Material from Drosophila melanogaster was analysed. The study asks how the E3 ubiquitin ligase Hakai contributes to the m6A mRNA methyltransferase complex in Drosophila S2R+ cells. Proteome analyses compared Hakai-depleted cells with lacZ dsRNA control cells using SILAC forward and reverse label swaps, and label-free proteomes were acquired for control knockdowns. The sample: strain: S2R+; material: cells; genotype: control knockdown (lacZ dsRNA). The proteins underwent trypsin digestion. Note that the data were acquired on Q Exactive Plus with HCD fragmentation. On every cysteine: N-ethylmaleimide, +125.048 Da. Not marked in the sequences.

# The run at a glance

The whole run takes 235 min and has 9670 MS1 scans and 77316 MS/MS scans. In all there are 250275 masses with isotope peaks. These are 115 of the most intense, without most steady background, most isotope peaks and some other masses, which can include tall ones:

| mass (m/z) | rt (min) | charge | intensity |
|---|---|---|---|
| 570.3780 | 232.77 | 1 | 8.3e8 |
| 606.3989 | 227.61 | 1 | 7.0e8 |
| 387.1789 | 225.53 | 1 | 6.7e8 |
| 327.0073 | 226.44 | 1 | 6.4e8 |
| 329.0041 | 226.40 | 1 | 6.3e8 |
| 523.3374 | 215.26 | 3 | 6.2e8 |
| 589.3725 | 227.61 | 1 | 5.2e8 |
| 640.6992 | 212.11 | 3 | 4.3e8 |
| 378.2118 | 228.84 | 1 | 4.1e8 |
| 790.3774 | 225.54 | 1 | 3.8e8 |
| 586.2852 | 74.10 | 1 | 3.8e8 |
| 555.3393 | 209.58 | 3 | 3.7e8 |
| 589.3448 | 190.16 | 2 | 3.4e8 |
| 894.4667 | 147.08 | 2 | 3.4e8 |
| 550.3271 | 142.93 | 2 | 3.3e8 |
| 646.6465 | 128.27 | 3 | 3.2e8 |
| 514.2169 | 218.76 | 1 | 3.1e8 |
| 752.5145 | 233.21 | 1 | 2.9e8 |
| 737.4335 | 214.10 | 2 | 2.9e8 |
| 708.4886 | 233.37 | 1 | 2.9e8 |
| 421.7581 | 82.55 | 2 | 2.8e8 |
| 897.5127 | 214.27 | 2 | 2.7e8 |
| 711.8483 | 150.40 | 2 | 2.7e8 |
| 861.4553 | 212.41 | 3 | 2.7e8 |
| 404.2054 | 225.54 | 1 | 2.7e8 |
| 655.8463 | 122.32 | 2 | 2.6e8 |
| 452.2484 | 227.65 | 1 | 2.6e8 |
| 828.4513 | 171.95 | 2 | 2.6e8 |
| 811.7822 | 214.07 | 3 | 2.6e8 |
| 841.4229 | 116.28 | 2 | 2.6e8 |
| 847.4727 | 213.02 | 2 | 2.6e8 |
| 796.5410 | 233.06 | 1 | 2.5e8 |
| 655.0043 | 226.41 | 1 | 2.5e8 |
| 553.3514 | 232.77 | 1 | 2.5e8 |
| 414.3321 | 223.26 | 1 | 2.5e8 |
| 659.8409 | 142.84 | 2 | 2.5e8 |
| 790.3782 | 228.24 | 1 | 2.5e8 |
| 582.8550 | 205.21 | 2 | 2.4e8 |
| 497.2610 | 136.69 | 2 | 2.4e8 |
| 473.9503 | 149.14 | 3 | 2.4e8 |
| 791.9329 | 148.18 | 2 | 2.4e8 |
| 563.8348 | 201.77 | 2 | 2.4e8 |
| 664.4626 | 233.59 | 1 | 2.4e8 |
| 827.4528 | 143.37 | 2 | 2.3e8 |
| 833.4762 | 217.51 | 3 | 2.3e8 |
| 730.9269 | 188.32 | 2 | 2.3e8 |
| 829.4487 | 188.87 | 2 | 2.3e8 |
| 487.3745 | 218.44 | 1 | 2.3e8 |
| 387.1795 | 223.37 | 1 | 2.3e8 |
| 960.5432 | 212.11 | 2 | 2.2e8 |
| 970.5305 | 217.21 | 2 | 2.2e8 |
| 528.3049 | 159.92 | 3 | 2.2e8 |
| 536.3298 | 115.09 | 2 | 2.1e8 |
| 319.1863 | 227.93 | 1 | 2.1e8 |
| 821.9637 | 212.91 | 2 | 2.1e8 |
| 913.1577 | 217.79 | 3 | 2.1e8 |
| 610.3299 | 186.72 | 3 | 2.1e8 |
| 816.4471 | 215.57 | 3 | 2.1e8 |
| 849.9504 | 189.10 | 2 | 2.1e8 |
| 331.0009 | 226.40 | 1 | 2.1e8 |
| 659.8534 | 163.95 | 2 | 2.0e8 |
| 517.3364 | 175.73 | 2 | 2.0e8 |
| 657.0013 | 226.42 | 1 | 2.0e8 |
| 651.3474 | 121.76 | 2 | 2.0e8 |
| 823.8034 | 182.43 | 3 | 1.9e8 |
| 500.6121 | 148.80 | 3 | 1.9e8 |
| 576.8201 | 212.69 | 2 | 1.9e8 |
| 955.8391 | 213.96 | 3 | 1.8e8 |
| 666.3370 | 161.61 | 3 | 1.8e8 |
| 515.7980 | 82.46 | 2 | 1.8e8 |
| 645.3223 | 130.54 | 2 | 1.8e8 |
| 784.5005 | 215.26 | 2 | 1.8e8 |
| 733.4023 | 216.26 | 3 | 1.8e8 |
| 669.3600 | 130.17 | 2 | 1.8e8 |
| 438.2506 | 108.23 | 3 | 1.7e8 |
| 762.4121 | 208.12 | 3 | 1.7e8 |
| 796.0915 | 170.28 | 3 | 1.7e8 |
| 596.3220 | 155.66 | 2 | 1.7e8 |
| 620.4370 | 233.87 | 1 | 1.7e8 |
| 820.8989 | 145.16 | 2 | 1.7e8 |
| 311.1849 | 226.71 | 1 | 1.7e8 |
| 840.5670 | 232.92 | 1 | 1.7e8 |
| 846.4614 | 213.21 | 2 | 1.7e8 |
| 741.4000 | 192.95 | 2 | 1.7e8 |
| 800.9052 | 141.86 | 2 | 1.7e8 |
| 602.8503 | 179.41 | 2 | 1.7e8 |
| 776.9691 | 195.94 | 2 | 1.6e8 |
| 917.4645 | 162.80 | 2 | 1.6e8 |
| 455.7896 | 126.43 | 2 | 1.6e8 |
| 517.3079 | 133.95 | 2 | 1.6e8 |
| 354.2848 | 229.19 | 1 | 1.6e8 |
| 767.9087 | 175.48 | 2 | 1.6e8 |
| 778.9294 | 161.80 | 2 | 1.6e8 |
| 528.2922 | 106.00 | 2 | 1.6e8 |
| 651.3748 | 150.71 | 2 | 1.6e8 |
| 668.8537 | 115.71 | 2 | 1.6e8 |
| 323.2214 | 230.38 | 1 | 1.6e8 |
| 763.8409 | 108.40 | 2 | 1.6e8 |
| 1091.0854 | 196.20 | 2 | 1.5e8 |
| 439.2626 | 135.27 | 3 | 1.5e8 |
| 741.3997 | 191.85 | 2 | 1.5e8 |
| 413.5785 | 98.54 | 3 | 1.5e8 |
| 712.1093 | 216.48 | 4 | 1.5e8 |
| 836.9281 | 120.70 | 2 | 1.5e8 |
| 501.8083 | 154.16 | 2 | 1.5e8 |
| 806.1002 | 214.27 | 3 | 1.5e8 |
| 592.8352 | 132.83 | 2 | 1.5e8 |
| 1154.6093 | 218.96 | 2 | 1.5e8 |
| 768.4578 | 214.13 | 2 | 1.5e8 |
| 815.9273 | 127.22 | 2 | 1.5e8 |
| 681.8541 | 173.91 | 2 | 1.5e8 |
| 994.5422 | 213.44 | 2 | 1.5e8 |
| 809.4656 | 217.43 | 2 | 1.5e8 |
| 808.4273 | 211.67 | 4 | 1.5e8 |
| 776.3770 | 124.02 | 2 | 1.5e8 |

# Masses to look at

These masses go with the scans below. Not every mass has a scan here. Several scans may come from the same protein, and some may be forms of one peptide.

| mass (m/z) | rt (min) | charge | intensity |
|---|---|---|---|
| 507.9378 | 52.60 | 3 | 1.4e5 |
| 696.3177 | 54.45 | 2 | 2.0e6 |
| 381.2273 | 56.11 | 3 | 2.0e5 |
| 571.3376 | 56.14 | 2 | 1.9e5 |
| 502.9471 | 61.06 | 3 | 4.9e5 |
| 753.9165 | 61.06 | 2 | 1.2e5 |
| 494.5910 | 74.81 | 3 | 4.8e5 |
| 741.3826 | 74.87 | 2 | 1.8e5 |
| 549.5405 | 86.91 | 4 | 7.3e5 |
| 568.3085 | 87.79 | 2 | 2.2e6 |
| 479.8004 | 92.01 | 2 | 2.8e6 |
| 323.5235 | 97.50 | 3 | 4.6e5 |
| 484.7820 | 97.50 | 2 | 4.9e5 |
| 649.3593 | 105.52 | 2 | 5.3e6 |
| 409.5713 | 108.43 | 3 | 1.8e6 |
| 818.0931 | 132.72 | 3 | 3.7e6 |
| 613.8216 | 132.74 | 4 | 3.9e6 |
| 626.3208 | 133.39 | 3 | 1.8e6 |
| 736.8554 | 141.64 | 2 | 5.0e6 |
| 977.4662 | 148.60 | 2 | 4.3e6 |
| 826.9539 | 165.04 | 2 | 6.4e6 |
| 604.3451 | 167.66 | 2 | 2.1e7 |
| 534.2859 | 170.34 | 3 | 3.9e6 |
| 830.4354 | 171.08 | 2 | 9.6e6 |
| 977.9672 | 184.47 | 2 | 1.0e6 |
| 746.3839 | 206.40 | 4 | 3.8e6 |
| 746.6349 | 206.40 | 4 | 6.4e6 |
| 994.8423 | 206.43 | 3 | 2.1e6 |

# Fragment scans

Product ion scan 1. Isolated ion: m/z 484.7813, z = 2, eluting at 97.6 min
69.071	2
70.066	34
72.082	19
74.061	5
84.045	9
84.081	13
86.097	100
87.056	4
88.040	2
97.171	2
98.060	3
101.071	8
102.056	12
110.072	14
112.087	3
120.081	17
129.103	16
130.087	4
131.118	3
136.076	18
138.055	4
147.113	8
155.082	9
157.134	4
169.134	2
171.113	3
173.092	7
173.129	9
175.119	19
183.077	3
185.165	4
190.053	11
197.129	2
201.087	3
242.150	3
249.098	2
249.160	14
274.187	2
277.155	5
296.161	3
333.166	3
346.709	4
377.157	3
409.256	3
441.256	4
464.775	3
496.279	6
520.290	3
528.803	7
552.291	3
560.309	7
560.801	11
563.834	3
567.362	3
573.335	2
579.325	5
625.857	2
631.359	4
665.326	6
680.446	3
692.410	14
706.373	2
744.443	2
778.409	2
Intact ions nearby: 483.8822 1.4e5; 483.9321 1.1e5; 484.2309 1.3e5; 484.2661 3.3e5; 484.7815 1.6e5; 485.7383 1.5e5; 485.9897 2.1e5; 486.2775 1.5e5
Leading candidate: YIIEFKR (fair)
Identified fragments: 84.045 = immonium E-18; 84.081 = immonium K-17; 86.097 = immonium L/I; 102.056 = immonium E; 112.087 = immonium R-17; 120.081 = immonium F; 136.076 = immonium Y; 175.119 = y1; 249.160 = a2; 277.155 = b2; 346.709 = y5(2+); 579.325 = y4; 692.410 = y5

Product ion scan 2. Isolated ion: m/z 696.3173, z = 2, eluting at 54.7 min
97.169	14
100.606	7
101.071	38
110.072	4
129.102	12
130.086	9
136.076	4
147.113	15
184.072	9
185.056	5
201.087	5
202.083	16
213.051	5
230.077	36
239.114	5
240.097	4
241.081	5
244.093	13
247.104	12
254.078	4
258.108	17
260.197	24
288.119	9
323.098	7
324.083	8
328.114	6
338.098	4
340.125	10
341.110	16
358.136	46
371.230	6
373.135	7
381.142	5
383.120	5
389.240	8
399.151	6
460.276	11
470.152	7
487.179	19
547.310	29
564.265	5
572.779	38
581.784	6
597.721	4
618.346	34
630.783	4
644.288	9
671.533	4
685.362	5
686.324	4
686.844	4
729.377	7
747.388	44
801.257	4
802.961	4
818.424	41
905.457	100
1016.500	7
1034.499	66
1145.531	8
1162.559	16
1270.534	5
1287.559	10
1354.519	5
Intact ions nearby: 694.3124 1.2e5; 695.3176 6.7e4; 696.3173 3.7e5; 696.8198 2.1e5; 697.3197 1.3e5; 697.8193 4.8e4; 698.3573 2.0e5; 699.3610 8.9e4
Leading candidate: NDQESAEASAELK (firm)
Identified fragments: 101.071 = immonium Q; 129.102 = y1-18; 130.086 = y1-17; 147.113 = y1; 201.087 = int AE; 202.083 = a2; 213.051 = b2-17; 230.077 = b2; 240.097 = int QE-18; 244.093 = int DQ; 258.108 = int QE; 260.197 = y2; 288.119 = int ESA; 340.125 = b3-18; 341.110 = b3-17; 358.136 = b3; 371.230 = y3-18; 373.135 = int DQE; 389.240 = y3; 460.276 = y4; 470.152 = b4-17; 487.179 = b4; 547.310 = y5; 572.779 = y11-18(2+); 581.784 = y11(2+); 618.346 = y6; 630.783 = y12-17(2+); 729.377 = y7-18; 747.388 = y7; 818.424 = y8; 905.457 = y9; 1016.500 = y10-18; 1034.499 = y10; 1145.531 = y11-17; 1162.559 = y11

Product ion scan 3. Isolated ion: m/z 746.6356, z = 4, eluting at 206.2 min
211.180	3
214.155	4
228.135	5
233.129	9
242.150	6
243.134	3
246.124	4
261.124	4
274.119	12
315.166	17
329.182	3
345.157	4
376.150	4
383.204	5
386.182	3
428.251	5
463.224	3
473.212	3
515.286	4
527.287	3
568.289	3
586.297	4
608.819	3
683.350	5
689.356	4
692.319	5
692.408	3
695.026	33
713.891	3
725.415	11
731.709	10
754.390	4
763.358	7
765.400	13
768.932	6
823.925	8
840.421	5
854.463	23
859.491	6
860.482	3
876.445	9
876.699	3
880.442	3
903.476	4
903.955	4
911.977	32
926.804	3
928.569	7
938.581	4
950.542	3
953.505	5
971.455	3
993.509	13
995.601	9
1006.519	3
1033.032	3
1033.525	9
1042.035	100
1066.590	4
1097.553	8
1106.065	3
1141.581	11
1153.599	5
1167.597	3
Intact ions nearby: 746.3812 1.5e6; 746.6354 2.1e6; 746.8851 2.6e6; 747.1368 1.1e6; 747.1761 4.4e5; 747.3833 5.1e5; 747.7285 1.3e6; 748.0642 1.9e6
Leading candidate: SVQLSWAQPYDGNSPLDRYIIEFKR at M+1 (firm)
Identified fragments: 214.155 = int QL-28; 228.135 = int VQ; 233.129 = int PY-28; 242.150 = int QL; 243.134 = int IE; 246.124 = int SW-28; 261.124 = int PY; 274.119 = int SW; 315.166 = b3; 329.182 = int QLS; 345.157 = int SWA; 376.150 = int PYD; 386.182 = int WAQ; 428.251 = b4; 473.212 = int SWAQ; 515.286 = b5; 683.350 = b6-18; 692.408 = y5; 695.026 = y17(3+); 725.415 = y11(2+); 754.390 = b7-18; 768.932 = y12(2+); 854.463 = y14(2+); 911.977 = y15(2+); 950.542 = y7-18; 993.509 = y16(2+); 1033.032 = y17-18(2+); 1033.525 = y17-17(2+); 1042.035 = y17(2+); 1097.553 = y18-17(2+); 1106.065 = y18(2+); 1141.581 = y19(2+)

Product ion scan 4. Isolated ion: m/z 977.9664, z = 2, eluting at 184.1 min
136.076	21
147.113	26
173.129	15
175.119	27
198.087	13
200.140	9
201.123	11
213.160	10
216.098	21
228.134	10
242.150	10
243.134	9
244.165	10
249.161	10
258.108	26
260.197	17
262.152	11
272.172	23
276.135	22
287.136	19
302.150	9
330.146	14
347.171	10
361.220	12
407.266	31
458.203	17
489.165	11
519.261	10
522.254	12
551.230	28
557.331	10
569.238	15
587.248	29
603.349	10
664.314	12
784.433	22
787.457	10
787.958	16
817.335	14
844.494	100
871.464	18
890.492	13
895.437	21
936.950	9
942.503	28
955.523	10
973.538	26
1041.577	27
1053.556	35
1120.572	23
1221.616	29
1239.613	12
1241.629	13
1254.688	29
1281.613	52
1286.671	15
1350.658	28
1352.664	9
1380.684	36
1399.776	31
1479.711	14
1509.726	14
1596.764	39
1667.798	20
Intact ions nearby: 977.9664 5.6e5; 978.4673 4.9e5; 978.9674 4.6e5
Leading candidate: QAFQEETM[Oxidation]EPGPSVFLK at M+1 (firm)
Identified fragments: 147.113 = y1; 260.197 = y2; 330.146 = b3-17; 347.171 = b3; 407.266 = y3; 458.203 = b4-17; 587.248 = b5-17; 817.335 = b7-17; 844.494 = y8; 955.523 = y9-18; 973.538 = y9; 1120.572 = y10; 1221.616 = y11; 1286.671 = y12-64; 1350.658 = y12; 1479.711 = y13

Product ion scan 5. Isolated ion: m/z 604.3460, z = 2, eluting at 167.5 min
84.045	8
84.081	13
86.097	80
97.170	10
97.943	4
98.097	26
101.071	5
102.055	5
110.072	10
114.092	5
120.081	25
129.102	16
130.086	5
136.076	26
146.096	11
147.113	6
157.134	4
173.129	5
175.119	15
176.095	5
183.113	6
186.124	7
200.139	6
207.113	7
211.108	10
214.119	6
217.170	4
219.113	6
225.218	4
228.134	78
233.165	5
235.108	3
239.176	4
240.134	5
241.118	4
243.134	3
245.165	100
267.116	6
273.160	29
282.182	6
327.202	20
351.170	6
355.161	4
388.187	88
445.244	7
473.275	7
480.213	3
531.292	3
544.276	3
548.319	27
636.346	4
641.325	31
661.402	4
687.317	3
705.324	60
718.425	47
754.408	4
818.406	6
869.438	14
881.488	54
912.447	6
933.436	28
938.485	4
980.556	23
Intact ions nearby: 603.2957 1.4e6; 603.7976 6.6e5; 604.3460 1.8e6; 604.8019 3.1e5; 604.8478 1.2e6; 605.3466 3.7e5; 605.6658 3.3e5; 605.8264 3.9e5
Leading candidate: LNVYGLPYIR (firm)
Identified fragments: 86.097 = immonium L/I; 136.076 = immonium Y; 175.119 = y1; 200.139 = a2; 211.108 = b2-17; 228.134 = b2; 327.202 = b3; 531.292 = y4-17; 548.319 = y4; 661.402 = y5; 718.425 = y6; 881.488 = y7; 980.556 = y8

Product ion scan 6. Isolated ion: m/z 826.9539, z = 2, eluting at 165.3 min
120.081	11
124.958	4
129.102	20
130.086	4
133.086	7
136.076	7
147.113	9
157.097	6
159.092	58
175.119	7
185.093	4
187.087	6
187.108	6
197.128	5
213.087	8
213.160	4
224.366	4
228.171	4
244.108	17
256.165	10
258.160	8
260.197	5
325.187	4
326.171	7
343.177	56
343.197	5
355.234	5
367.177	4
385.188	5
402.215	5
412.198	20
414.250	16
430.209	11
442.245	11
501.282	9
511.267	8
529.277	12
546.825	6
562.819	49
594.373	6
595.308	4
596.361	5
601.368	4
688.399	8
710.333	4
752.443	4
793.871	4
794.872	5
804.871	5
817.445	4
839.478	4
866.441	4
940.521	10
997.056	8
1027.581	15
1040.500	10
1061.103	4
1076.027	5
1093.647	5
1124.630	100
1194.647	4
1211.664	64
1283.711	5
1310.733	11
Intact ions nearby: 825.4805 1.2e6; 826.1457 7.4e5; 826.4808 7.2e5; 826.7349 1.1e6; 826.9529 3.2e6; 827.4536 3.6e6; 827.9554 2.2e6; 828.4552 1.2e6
Leading candidate: VGWVSPPLESANGVIK (firm)
Identified fragments: 129.102 = a2; 130.086 = y1-17; 147.113 = y1; 157.097 = b2; 159.092 = immonium W; 185.093 = int SP; 187.108 = int VS; 213.160 = int VI; 244.108 = int GW; 260.197 = y2; 343.177 = b3; 414.250 = a4; 430.209 = int GWVS; 442.245 = b4; 501.282 = a5; 511.267 = b5-18; 529.277 = b5; 562.819 = y11(2+); 595.308 = int PPLESA; 601.368 = y6; 688.399 = y7; 817.445 = y8; 1027.581 = y10; 1124.630 = y11; 1194.647 = y12-17; 1211.664 = y12; 1310.733 = y13

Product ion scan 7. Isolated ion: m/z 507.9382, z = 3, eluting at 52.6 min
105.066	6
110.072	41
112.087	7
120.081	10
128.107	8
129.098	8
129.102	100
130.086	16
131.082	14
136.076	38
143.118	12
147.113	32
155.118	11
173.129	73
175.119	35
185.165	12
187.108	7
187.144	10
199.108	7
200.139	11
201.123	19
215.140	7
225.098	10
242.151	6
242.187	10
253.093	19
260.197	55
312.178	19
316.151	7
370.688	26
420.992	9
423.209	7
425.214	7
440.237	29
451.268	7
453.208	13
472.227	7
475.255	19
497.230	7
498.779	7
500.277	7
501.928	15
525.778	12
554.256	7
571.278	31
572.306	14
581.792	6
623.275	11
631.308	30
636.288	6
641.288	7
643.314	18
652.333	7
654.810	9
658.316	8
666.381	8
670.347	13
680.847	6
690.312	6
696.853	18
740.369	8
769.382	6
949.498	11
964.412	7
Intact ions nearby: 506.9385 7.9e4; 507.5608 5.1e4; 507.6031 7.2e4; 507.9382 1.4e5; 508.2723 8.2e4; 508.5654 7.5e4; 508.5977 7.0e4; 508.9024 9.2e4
Leading candidate: KAVGDTPGEYKDLK at M+1 (firm)
Identified fragments: 129.102 = y1-18; 130.086 = y1-17; 136.076 = immonium Y; 147.113 = y1; 200.139 = b2; 242.187 = y2-18; 260.197 = y2; 475.255 = y8(2+); 501.928 = parent-17(3+); 525.778 = y9(2+); 572.306 = b6; 631.308 = b12(2+); 652.333 = b7-17; 666.381 = y5; 690.312 = int PGEYKD; 696.853 = y13(2+); 949.498 = y8

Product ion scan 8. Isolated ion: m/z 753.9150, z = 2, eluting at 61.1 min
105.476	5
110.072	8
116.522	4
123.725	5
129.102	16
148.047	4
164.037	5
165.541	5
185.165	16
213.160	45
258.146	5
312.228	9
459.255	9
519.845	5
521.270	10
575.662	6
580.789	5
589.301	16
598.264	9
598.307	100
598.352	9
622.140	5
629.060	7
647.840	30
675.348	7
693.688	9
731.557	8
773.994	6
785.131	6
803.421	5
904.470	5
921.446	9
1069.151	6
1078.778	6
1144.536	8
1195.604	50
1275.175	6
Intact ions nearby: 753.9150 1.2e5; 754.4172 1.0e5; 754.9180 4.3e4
Leading candidate: VIVPGHTTEAQVQK (good)
Identified fragments: 110.072 = immonium H; 129.102 = y1-18; 185.165 = a2; 213.160 = b2; 258.146 = y2-17; 312.228 = b3; 521.270 = y9(2+); 589.301 = y11-18(2+); 598.307 = y11(2+); 647.840 = y12(2+); 803.421 = y7; 904.470 = y8; 1195.604 = y11

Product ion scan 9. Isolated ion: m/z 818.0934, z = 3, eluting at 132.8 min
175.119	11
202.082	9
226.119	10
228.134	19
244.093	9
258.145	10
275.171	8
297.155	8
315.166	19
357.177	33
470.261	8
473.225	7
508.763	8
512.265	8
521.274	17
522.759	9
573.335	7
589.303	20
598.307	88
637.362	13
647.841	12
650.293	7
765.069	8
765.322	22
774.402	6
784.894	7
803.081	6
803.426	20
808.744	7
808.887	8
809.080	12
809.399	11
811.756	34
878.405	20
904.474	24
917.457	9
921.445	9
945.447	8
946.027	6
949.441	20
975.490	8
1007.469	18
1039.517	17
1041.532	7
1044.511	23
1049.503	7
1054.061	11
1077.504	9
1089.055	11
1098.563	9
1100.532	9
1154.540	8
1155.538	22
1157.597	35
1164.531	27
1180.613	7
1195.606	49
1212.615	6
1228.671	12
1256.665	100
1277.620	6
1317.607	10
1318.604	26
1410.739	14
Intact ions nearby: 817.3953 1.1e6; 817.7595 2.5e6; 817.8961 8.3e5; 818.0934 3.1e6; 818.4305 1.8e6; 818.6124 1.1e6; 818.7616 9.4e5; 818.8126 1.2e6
Leading candidate: ASWSEIDRVIVPGHTTEAQVQK at M+1 (firm)
Identified fragments: 228.134 = int QV; 258.145 = y2-17; 275.171 = y2; 473.225 = b8(2+); 512.265 = y9-18(2+); 521.274 = y9(2+); 522.759 = b9(2+); 573.335 = y5; 589.303 = y11-18(2+); 598.307 = y11(2+); 647.841 = y12(2+); 765.069 = y20(3+); 774.402 = b14(2+); 803.426 = y7; 811.756 = parent-18(3+); 904.474 = y8; 945.447 = b8; 946.027 = y17(2+); 975.490 = b18(2+); 1039.517 = b19(2+); 1041.532 = y9; 1044.511 = b9; 1054.061 = y19(2+); 1089.055 = b20(2+); 1098.563 = y10; 1157.597 = b10; 1195.606 = y11; 1228.671 = a11; 1256.665 = b11; 1410.739 = b13

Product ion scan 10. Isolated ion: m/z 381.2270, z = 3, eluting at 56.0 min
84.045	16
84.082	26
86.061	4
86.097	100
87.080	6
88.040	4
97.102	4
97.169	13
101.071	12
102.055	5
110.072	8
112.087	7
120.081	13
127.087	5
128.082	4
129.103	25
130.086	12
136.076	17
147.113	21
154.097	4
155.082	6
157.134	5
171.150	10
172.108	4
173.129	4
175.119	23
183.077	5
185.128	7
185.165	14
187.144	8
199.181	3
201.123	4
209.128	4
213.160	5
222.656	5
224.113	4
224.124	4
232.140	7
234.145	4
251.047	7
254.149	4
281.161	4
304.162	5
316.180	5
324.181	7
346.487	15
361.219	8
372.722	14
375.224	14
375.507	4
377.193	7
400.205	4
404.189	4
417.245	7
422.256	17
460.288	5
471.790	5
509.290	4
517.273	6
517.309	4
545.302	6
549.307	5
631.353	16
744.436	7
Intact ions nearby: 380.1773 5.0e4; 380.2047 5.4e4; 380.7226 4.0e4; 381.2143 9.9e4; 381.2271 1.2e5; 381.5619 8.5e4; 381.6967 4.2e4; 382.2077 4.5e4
Leading candidate: QAVVLNDRVK (firm)
Identified fragments: 84.045 = immonium Q-17; 84.082 = immonium K-17; 86.097 = immonium L/I; 88.040 = immonium D; 101.071 = a1; 112.087 = immonium R-17; 129.103 = y1-18; 130.086 = y1-17; 147.113 = y1; 172.108 = a2; 183.077 = b2-17; 281.161 = b3-18; 316.180 = y5(2+); 372.722 = y6(2+); 375.224 = parent-18(3+); 422.256 = y7(2+); 471.790 = y8(2+); 517.309 = y4; 631.353 = y5; 744.436 = y6

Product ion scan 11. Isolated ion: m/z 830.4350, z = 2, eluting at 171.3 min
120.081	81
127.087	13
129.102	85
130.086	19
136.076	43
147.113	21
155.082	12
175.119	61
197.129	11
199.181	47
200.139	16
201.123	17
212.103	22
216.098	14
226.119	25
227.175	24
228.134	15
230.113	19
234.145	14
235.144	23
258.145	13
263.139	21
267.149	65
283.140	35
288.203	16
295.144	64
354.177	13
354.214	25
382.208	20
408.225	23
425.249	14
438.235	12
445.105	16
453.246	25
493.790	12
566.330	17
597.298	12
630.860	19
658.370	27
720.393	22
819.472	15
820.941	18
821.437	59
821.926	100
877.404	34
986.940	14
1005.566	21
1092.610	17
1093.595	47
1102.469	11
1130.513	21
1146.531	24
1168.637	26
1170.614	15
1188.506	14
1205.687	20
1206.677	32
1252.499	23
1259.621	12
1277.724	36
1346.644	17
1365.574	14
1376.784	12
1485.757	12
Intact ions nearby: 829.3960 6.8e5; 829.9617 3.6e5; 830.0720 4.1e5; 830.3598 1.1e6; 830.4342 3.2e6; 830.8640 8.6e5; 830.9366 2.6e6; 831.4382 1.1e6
Leading candidate: VYTQYSVVIQAFNK (fair)
Identified fragments: 120.081 = immonium F; 129.102 = y1-18; 130.086 = y1-17; 136.076 = immonium Y; 147.113 = y1; 235.144 = a2; 263.139 = b2; 408.225 = y3; 819.472 = y7; 821.437 = parent-18(2+); 821.926 = parent-17(2+); 1005.566 = y9; 1168.637 = y10

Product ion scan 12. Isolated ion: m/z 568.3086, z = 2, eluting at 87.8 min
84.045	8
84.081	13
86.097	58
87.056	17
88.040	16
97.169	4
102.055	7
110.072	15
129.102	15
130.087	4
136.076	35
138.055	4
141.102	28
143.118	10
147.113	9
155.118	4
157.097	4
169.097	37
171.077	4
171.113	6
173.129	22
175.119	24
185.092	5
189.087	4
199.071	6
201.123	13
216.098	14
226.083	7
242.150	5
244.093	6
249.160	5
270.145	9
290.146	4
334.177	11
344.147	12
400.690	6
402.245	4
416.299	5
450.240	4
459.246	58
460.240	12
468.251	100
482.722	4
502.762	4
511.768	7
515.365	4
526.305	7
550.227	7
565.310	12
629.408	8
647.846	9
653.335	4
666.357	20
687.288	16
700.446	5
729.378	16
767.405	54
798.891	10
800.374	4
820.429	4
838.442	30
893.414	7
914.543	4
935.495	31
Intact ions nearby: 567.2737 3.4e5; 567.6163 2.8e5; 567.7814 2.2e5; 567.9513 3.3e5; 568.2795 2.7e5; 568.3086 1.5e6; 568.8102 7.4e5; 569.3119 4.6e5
Leading candidate: LSPATTYNIR (firm)
Identified fragments: 86.097 = immonium L/I; 87.056 = immonium N; 136.076 = immonium Y; 141.102 = int PA-28; 157.097 = int SP-28; 169.097 = int PA; 173.129 = a2; 175.119 = y1; 185.092 = int SP; 201.123 = b2; 270.145 = int PAT; 402.245 = y3; 459.246 = y8-18(2+); 468.251 = y8(2+); 502.762 = y9-18(2+); 511.768 = y9(2+); 565.310 = y4; 666.357 = y5; 767.405 = y6; 820.429 = y7-18; 838.442 = y7; 935.495 = y8

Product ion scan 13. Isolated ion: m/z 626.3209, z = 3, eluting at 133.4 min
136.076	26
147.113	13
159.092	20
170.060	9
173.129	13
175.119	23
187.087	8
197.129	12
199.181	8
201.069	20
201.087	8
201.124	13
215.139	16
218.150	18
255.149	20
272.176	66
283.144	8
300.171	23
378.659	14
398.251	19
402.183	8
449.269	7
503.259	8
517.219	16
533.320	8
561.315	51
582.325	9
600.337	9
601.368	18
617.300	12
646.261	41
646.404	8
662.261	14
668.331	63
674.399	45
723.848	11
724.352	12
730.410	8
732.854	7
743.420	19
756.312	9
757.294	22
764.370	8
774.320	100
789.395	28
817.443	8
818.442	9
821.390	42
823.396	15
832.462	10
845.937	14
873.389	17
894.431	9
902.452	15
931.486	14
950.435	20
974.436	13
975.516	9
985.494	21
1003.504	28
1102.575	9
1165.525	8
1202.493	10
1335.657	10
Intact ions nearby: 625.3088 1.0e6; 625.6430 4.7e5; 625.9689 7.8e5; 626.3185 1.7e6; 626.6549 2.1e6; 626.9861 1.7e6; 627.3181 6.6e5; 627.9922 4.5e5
Leading candidate: WILEPTDKAFAQGSDAK (firm)
Identified fragments: 147.113 = y1; 159.092 = immonium W; 201.124 = y2-17; 218.150 = y2; 272.176 = a2; 300.171 = b2; 503.259 = y10-17(2+); 668.331 = y13(2+); 723.848 = y14-18(2+); 724.352 = y14-18(2+) M+1; 732.854 = y14(2+); 789.395 = y15(2+); 823.396 = y8; 845.937 = y16(2+); 894.431 = y9; 1335.657 = y13

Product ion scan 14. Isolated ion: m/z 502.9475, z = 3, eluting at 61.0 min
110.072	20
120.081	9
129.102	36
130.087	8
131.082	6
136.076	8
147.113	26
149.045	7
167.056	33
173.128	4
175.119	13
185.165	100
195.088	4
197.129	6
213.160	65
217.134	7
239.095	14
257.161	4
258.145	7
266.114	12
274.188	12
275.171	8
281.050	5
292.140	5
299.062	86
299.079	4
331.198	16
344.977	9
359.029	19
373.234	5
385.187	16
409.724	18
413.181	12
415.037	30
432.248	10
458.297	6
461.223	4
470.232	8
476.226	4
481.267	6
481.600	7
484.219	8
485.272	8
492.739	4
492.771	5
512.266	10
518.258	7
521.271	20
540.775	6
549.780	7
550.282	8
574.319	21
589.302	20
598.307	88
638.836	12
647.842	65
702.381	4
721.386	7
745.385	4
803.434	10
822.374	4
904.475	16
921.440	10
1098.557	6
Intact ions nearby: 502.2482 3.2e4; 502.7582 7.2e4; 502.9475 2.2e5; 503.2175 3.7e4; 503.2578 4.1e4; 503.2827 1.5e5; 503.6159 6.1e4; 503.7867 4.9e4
Same neutral mass as scan 8, at another charge and at about the same time. The peaks in common include scan 8's b2, y7, y8, y9(2+), y11(2+) and y12(2+).
Leading candidate: VIVPGHTTEAQVQK (firm)
Identified fragments: 110.072 = immonium H; 129.102 = y1-18; 130.087 = y1-17; 147.113 = y1; 185.165 = a2; 195.088 = int GH; 197.129 = int VP; 213.160 = b2; 257.161 = y2-18; 258.145 = y2-17; 275.171 = y2; 292.140 = int PGH; 485.272 = y4-17; 512.266 = y9-18(2+); 521.271 = y9(2+); 540.775 = y10-18(2+); 549.780 = y10(2+); 550.282 = y10(2+) M+1; 589.302 = y11-18(2+); 598.307 = y11(2+); 638.836 = y12-18(2+); 647.842 = y12(2+); 702.381 = y6; 803.434 = y7; 904.475 = y8; 1098.557 = y10
Probable co-eluting peptide: EGPFAATPSK (2+), giving 331.198 = y3; 432.248 = y4; 574.319 = y6; 721.386 = y7

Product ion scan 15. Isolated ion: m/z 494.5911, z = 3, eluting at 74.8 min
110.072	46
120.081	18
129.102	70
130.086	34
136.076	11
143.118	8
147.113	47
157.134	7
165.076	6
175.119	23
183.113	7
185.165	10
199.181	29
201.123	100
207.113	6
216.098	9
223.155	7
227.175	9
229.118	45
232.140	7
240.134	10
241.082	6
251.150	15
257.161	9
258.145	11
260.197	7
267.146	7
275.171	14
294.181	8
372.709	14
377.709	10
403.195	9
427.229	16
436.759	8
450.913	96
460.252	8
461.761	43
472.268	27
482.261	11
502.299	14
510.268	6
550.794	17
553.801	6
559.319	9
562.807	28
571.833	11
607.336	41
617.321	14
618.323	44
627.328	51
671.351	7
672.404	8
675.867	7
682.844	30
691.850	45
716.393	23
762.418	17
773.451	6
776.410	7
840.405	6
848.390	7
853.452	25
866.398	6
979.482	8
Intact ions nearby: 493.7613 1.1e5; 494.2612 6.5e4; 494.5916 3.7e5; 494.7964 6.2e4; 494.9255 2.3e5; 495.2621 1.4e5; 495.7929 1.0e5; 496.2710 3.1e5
Leading candidate: VEEGTLHVDNIQK (firm)
Identified fragments: 110.072 = immonium H; 129.102 = y1-18; 130.086 = y1-17; 147.113 = y1; 201.123 = a2; 223.155 = int LH-28; 229.118 = b2; 251.150 = int LH; 257.161 = y2-18; 258.145 = y2-17; 275.171 = y2; 427.229 = y7(2+); 502.299 = y4; 553.801 = y10-18(2+); 562.807 = y10(2+); 617.321 = y5; 618.323 = y11-18(2+); 627.328 = y11(2+); 682.844 = y12-18(2+); 691.850 = y12(2+); 716.393 = y6; 853.452 = y7

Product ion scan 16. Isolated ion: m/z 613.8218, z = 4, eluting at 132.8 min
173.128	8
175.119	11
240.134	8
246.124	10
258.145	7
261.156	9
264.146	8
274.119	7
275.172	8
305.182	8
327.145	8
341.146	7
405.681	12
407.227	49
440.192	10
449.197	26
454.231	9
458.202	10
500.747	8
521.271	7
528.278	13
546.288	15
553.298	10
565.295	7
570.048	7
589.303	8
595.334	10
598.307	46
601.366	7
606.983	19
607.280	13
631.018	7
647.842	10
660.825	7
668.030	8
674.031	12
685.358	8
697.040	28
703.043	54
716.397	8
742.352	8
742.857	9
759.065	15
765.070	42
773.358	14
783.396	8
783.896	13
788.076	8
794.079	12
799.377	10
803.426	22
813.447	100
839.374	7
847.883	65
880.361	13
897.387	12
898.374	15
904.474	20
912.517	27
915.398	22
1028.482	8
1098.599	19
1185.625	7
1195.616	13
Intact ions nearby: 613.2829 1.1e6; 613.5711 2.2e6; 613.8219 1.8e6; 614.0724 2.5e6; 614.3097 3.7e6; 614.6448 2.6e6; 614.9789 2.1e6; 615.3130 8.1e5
Leading candidate: ASWSEIDRVIVPGHTTEAQVQK at M+1 (firm)
Identified fragments: 258.145 = y2-17; 275.172 = y2; 327.145 = b3-18; 521.271 = y9(2+); 589.303 = y11-18(2+); 598.307 = y11(2+); 631.018 = y17(3+); 647.842 = y12(2+); 674.031 = y18(3+); 685.358 = y6-17; 703.043 = y19(3+); 765.070 = y20(3+); 794.079 = y21(3+); 803.426 = y7; 904.474 = y8; 1195.616 = y11

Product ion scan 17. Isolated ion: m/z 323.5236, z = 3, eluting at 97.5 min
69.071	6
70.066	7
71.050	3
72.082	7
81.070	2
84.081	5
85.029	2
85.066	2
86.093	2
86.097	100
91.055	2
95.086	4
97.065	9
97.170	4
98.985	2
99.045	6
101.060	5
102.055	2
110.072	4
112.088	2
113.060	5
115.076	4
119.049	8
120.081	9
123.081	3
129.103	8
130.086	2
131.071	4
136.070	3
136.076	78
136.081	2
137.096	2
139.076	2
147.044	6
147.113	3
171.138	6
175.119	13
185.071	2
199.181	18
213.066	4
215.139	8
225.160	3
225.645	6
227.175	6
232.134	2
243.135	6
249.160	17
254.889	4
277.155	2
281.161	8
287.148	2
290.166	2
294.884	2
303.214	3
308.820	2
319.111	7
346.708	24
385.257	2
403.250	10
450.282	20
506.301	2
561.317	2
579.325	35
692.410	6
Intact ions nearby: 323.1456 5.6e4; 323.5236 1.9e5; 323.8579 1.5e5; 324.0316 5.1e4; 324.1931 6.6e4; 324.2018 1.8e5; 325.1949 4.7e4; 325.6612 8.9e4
Leading candidate: YIIEFKR (firm)
Identified fragments: 84.081 = immonium K-17; 86.097 = immonium L/I; 102.055 = immonium E; 112.088 = immonium R-17; 120.081 = immonium F; 136.076 = immonium Y; 175.119 = y1; 199.181 = int II-28; 215.139 = int IE-28; 225.645 = y3(2+); 227.175 = int II; 243.135 = int IE; 249.160 = a2; 277.155 = b2; 281.161 = y4-18(2+); 290.166 = y4(2+); 303.214 = y2; 346.708 = y5(2+); 403.250 = y6(2+); 450.282 = y3; 561.317 = y4-18; 579.325 = y4; 692.410 = y5

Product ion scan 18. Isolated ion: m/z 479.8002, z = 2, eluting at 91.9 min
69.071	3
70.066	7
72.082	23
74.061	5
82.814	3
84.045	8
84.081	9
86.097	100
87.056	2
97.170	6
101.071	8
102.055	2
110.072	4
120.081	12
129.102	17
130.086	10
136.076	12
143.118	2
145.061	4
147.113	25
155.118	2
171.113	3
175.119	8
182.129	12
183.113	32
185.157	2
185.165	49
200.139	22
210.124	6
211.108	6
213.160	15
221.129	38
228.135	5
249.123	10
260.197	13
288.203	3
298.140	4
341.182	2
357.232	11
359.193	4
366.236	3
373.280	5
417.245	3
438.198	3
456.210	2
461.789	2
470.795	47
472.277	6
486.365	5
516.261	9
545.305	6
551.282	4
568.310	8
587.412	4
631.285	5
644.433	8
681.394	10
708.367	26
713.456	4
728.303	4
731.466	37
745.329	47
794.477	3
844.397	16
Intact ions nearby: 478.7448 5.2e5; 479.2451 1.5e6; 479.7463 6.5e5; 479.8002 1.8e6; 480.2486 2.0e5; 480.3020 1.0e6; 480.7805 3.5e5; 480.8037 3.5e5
Leading candidate: QVSGTLIIK (firm)
Identified fragments: 72.082 = immonium V; 74.061 = immonium T; 84.045 = immonium Q-17; 84.081 = immonium K-17; 86.097 = immonium L/I; 101.071 = a1; 129.102 = y1-18; 130.086 = y1-17; 145.061 = int SG; 147.113 = y1; 200.139 = a2; 210.124 = b2-18; 211.108 = b2-17; 228.135 = b2; 260.197 = y2; 298.140 = b3-17; 357.232 = y7-18(2+); 359.193 = int SGTL; 366.236 = y7(2+); 373.280 = y3; 456.210 = b5-17; 470.795 = parent-18(2+); 486.365 = y4; 568.310 = b6-18; 587.412 = y5; 644.433 = y6; 681.394 = b7-18; 713.456 = y7-18; 731.466 = y7; 794.477 = b8-18
Probable co-eluting peptide: IVNDLCR (2+), giving 175.119 = y1; 213.160 = b2; 516.261 = y3; 631.285 = y4; 745.329 = y5; 844.397 = y6

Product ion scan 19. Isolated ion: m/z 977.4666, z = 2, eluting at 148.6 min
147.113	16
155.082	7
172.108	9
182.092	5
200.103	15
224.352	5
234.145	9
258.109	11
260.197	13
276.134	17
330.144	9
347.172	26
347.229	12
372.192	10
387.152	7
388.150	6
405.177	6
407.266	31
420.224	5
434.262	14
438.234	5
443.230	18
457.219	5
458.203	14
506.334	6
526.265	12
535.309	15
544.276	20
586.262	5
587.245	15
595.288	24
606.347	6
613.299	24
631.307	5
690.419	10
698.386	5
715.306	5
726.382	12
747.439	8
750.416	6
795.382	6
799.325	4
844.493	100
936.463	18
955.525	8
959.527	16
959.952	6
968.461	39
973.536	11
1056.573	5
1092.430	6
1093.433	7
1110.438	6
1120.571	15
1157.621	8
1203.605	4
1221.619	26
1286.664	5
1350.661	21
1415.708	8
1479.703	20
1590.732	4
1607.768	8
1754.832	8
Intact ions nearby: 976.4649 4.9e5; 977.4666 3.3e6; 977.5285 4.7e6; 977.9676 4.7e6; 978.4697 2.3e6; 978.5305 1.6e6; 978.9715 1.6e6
Leading candidate: QAFQEETM[Oxidation]EPGPSVFLK (firm)
Identified fragments: 147.113 = y1; 155.082 = int PG; 172.108 = a2; 182.092 = b2-18; 200.103 = b2; 258.109 = int QE; 260.197 = y2; 276.134 = int FQ; 330.144 = b3-17; 347.172 = b3; 387.152 = int QEE; 405.177 = int FQE; 407.266 = y3; 438.234 = int PGPSV; 457.219 = b4-18; 458.203 = b4-17; 506.334 = y4; 586.262 = b5-18; 587.245 = b5-17; 690.419 = y6; 715.306 = b6-18; 747.439 = y7; 795.382 = y14-18(2+); 844.493 = y8; 955.525 = y9-18; 968.461 = parent-18(2+); 973.536 = y9; 1056.573 = y10-64; 1092.430 = b9-18; 1093.433 = b9-18 M+1; 1110.438 = b9; 1120.571 = y10; 1157.621 = y11-64; 1203.605 = y11-18; 1221.619 = y11; 1286.664 = y12-64; 1350.661 = y12; 1415.708 = y13-64; 1479.703 = y13; 1590.732 = y14-17; 1607.768 = y14; 1754.832 = y15

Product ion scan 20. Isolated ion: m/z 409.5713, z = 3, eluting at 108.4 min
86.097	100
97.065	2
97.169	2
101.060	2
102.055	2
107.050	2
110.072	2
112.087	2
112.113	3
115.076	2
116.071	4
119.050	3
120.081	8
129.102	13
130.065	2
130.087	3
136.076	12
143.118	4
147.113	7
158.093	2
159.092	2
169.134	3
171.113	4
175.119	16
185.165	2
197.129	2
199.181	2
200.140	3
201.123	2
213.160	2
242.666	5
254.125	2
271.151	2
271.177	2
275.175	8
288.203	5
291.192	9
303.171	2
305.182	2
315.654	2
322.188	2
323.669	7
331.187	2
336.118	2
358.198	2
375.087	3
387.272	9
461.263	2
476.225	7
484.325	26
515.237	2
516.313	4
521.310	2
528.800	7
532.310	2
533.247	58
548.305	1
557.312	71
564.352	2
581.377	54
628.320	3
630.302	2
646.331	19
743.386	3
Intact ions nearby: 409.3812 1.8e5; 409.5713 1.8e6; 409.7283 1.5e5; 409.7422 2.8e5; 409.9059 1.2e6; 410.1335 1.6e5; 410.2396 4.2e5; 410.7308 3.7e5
Leading candidate: LGGRFDPPVIR (firm)
Identified fragments: 86.097 = immonium L/I; 112.087 = immonium R-17; 120.081 = immonium F; 143.118 = a2; 158.093 = y1-17; 169.134 = int PV-28; 171.113 = b2; 175.119 = y1; 185.165 = int VI-28; 197.129 = int PV; 200.140 = a3; 213.160 = int VI; 242.666 = y4(2+); 271.151 = int GGR; 271.177 = y2-17; 288.203 = y2; 291.192 = y5(2+); 323.669 = b6(2+); 387.272 = y3; 476.225 = int GRFD; 484.325 = y4; 528.800 = y9(2+); 548.305 = y10-18(2+); 557.312 = y10(2+); 564.352 = y5-17; 581.377 = y5; 628.320 = b6-18; 646.331 = b6; 743.386 = b7

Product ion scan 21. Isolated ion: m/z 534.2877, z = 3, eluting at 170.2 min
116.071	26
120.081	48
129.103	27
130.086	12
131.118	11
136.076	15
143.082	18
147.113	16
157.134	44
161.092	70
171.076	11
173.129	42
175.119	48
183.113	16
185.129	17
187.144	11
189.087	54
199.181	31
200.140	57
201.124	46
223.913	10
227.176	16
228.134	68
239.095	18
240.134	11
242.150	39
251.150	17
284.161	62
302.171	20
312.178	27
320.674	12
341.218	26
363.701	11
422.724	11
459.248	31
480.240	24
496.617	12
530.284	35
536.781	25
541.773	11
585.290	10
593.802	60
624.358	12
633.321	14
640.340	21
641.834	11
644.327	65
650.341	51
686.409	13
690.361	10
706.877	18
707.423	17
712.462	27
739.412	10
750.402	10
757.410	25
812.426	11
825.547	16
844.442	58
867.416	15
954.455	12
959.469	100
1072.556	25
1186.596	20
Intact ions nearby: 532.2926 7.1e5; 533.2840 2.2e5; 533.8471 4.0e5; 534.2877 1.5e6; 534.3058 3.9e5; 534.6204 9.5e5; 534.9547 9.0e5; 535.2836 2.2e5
Leading candidate: TSLLNIDSLNAFHR (firm)
Identified fragments: 120.081 = immonium F; 161.092 = a2; 171.076 = b2-18; 173.129 = int SL-28; 175.119 = y1; 183.113 = int SL-18; 189.087 = b2; 199.181 = int LL-28; 200.140 = int LN-28; 201.124 = int SL; 227.176 = int LL; 228.134 = int LN; 284.161 = b3-18; 302.171 = b3; 312.178 = y2; 341.218 = int LLN; 422.724 = y7(2+); 459.248 = y3; 480.240 = y8(2+); 530.284 = y4; 536.781 = y9(2+); 585.290 = y10-17(2+); 593.802 = y10(2+); 641.834 = y11-17(2+); 644.327 = y5; 650.341 = y11(2+); 750.402 = y13(2+); 757.410 = b7; 844.442 = b8; 959.469 = y8; 1072.556 = y9; 1186.596 = y10

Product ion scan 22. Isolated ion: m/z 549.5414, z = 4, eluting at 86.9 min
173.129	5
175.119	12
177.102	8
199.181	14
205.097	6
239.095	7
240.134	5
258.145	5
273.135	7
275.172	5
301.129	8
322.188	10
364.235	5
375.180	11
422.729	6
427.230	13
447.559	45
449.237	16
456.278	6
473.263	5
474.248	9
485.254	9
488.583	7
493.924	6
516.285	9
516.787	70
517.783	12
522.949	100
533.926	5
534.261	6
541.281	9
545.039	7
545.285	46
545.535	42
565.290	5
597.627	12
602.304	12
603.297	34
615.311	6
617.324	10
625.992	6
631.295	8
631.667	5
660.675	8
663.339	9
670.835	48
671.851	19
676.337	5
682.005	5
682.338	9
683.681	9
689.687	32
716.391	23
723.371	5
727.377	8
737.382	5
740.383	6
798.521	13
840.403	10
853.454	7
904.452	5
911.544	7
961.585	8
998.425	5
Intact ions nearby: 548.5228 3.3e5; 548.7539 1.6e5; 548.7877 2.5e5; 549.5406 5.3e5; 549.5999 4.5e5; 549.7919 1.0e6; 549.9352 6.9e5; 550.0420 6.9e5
Against scan 15, the neutral mass is about 713.39 Da heavier. Shared peaks include that scan's y2, y5, y6, y7 and y7(2+).
Leading candidate: KSDNIRVEEGTLHVDNIQK (firm)
Identified fragments: 258.145 = y2-17; 275.172 = y2; 427.230 = y7(2+); 493.924 = b13(3+); 545.039 = parent-18(4+); 545.285 = parent-17(4+); 545.535 = parent-17(4+) M+1; 565.290 = b15(3+); 603.297 = b16(3+); 615.311 = b11(2+); 617.324 = y5; 660.675 = y17(3+); 663.339 = b12-17(2+); 671.851 = b12(2+); 683.681 = b18(3+); 689.687 = y18(3+); 716.391 = y6; 740.383 = b13(2+); 853.454 = y7; 904.452 = b16(2+)

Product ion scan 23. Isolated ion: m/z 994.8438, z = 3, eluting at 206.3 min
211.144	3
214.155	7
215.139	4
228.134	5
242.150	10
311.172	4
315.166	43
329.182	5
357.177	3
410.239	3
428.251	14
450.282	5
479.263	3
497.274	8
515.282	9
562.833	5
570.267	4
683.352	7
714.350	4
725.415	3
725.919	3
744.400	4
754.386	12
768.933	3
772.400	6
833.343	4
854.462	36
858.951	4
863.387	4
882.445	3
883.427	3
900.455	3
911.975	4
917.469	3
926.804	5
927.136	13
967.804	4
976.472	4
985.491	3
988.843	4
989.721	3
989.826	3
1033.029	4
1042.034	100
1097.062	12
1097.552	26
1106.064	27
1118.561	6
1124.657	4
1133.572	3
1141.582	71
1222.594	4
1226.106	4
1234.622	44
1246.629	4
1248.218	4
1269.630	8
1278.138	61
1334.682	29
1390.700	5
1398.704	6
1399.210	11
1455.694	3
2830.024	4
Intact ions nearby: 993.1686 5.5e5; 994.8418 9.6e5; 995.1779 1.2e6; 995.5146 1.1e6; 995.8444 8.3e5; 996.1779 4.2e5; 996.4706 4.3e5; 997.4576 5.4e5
Leading candidate: SVQLSWAQPYDGNSPLDRYIIEFKR (firm)
Identified fragments: 211.144 = int PL; 214.155 = int QL-28; 228.134 = int VQ; 242.150 = int QL; 311.172 = int QLS-18; 315.166 = b3; 329.182 = int QLS; 410.239 = b4-18; 428.251 = b4; 450.282 = y3; 497.274 = b5-18; 515.282 = b5; 562.833 = y8(2+); 683.352 = b6-18; 725.415 = y11(2+); 725.919 = y11(2+) M+1; 744.400 = a7; 754.386 = b7-18; 768.933 = y12(2+); 772.400 = b7; 854.462 = y14(2+); 882.445 = b8-18; 883.427 = b8-17; 900.455 = b8; 911.975 = y15(2+); 988.843 = parent-18(3+); 1033.029 = y17-18(2+); 1042.034 = y17(2+); 1097.062 = y18-18(2+); 1097.552 = y18-17(2+); 1106.064 = y18(2+); 1124.657 = y8; 1141.582 = y19(2+); 1226.106 = y20-17(2+); 1234.622 = y20(2+); 1269.630 = y21-17(2+); 1278.138 = y21(2+); 1334.682 = y22(2+); 1398.704 = y23(2+); 1399.210 = y23(2+) M+1

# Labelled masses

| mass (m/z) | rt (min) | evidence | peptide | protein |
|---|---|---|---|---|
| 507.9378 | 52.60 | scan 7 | KAVGDTPGEYKDLK at M+1 | Dscam1 |
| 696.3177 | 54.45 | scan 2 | NDQESAEASAELK | Dscam1 |
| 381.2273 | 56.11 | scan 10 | QAVVLNDRVK | Dscam1 |
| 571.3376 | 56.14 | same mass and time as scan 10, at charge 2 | QAVVLNDRVK | Dscam1 |
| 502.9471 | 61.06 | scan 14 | VIVPGHTTEAQVQK | Dscam1 |
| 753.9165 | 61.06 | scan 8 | VIVPGHTTEAQVQK | Dscam1 |
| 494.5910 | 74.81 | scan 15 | VEEGTLHVDNIQK | Dscam1 |
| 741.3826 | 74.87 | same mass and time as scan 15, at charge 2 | VEEGTLHVDNIQK | Dscam1 |
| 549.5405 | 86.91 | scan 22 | KSDNIRVEEGTLHVDNIQK | Dscam1 |
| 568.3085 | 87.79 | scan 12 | LSPATTYNIR | Dscam1 |
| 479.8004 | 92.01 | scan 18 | QVSGTLIIK | Dscam1 |
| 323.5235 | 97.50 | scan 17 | YIIEFKR | Dscam1 |
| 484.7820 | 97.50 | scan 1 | YIIEFKR (uncertain) | Dscam1, if the peptide is right |
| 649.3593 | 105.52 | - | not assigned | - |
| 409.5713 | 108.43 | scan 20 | LGGRFDPPVIR | Dscam1 |
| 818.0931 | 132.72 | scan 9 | ASWSEIDRVIVPGHTTEAQVQK at M+1 | Dscam1 |
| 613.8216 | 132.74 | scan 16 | ASWSEIDRVIVPGHTTEAQVQK at M+1 | Dscam1 |
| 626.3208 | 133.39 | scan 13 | WILEPTDKAFAQGSDAK | Dscam1 |
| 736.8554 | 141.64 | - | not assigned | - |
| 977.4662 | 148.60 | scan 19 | QAFQEETM[Oxidation]EPGPSVFLK | Dscam1 |
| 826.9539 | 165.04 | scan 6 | VGWVSPPLESANGVIK | Dscam1 |
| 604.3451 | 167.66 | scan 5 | LNVYGLPYIR | Dscam1 |
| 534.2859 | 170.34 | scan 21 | TSLLNIDSLNAFHR | Dscam1 |
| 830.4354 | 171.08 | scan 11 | VYTQYSVVIQAFNK (uncertain) | Dscam1, if the peptide is right |
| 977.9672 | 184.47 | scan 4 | QAFQEETM[Oxidation]EPGPSVFLK at M+1 | Dscam1 |
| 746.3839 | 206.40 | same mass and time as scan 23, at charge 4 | SVQLSWAQPYDGNSPLDRYIIEFKR | Dscam1 |
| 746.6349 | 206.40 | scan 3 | SVQLSWAQPYDGNSPLDRYIIEFKR at M+1 | Dscam1 |
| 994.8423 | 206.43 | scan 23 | SVQLSWAQPYDGNSPLDRYIIEFKR | Dscam1 |

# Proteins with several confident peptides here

- Scans 2, 3, 4, 5, 6, 7, 8, 9, 10, 12, 13, 14, 15, 16, 17, 18, 19, 20, 21, 22 and 23: 17 peptides of Cell adhesion molecule Dscam1 (Dscam1, Q0E9H9). These scans cover residues 292-310, 409-449, 521-530, 676-689, 717-733, 750-782, 926-950, 953-984 and 1133-1148 of its 2016 residues. Scans 1 and 11 may belong here too.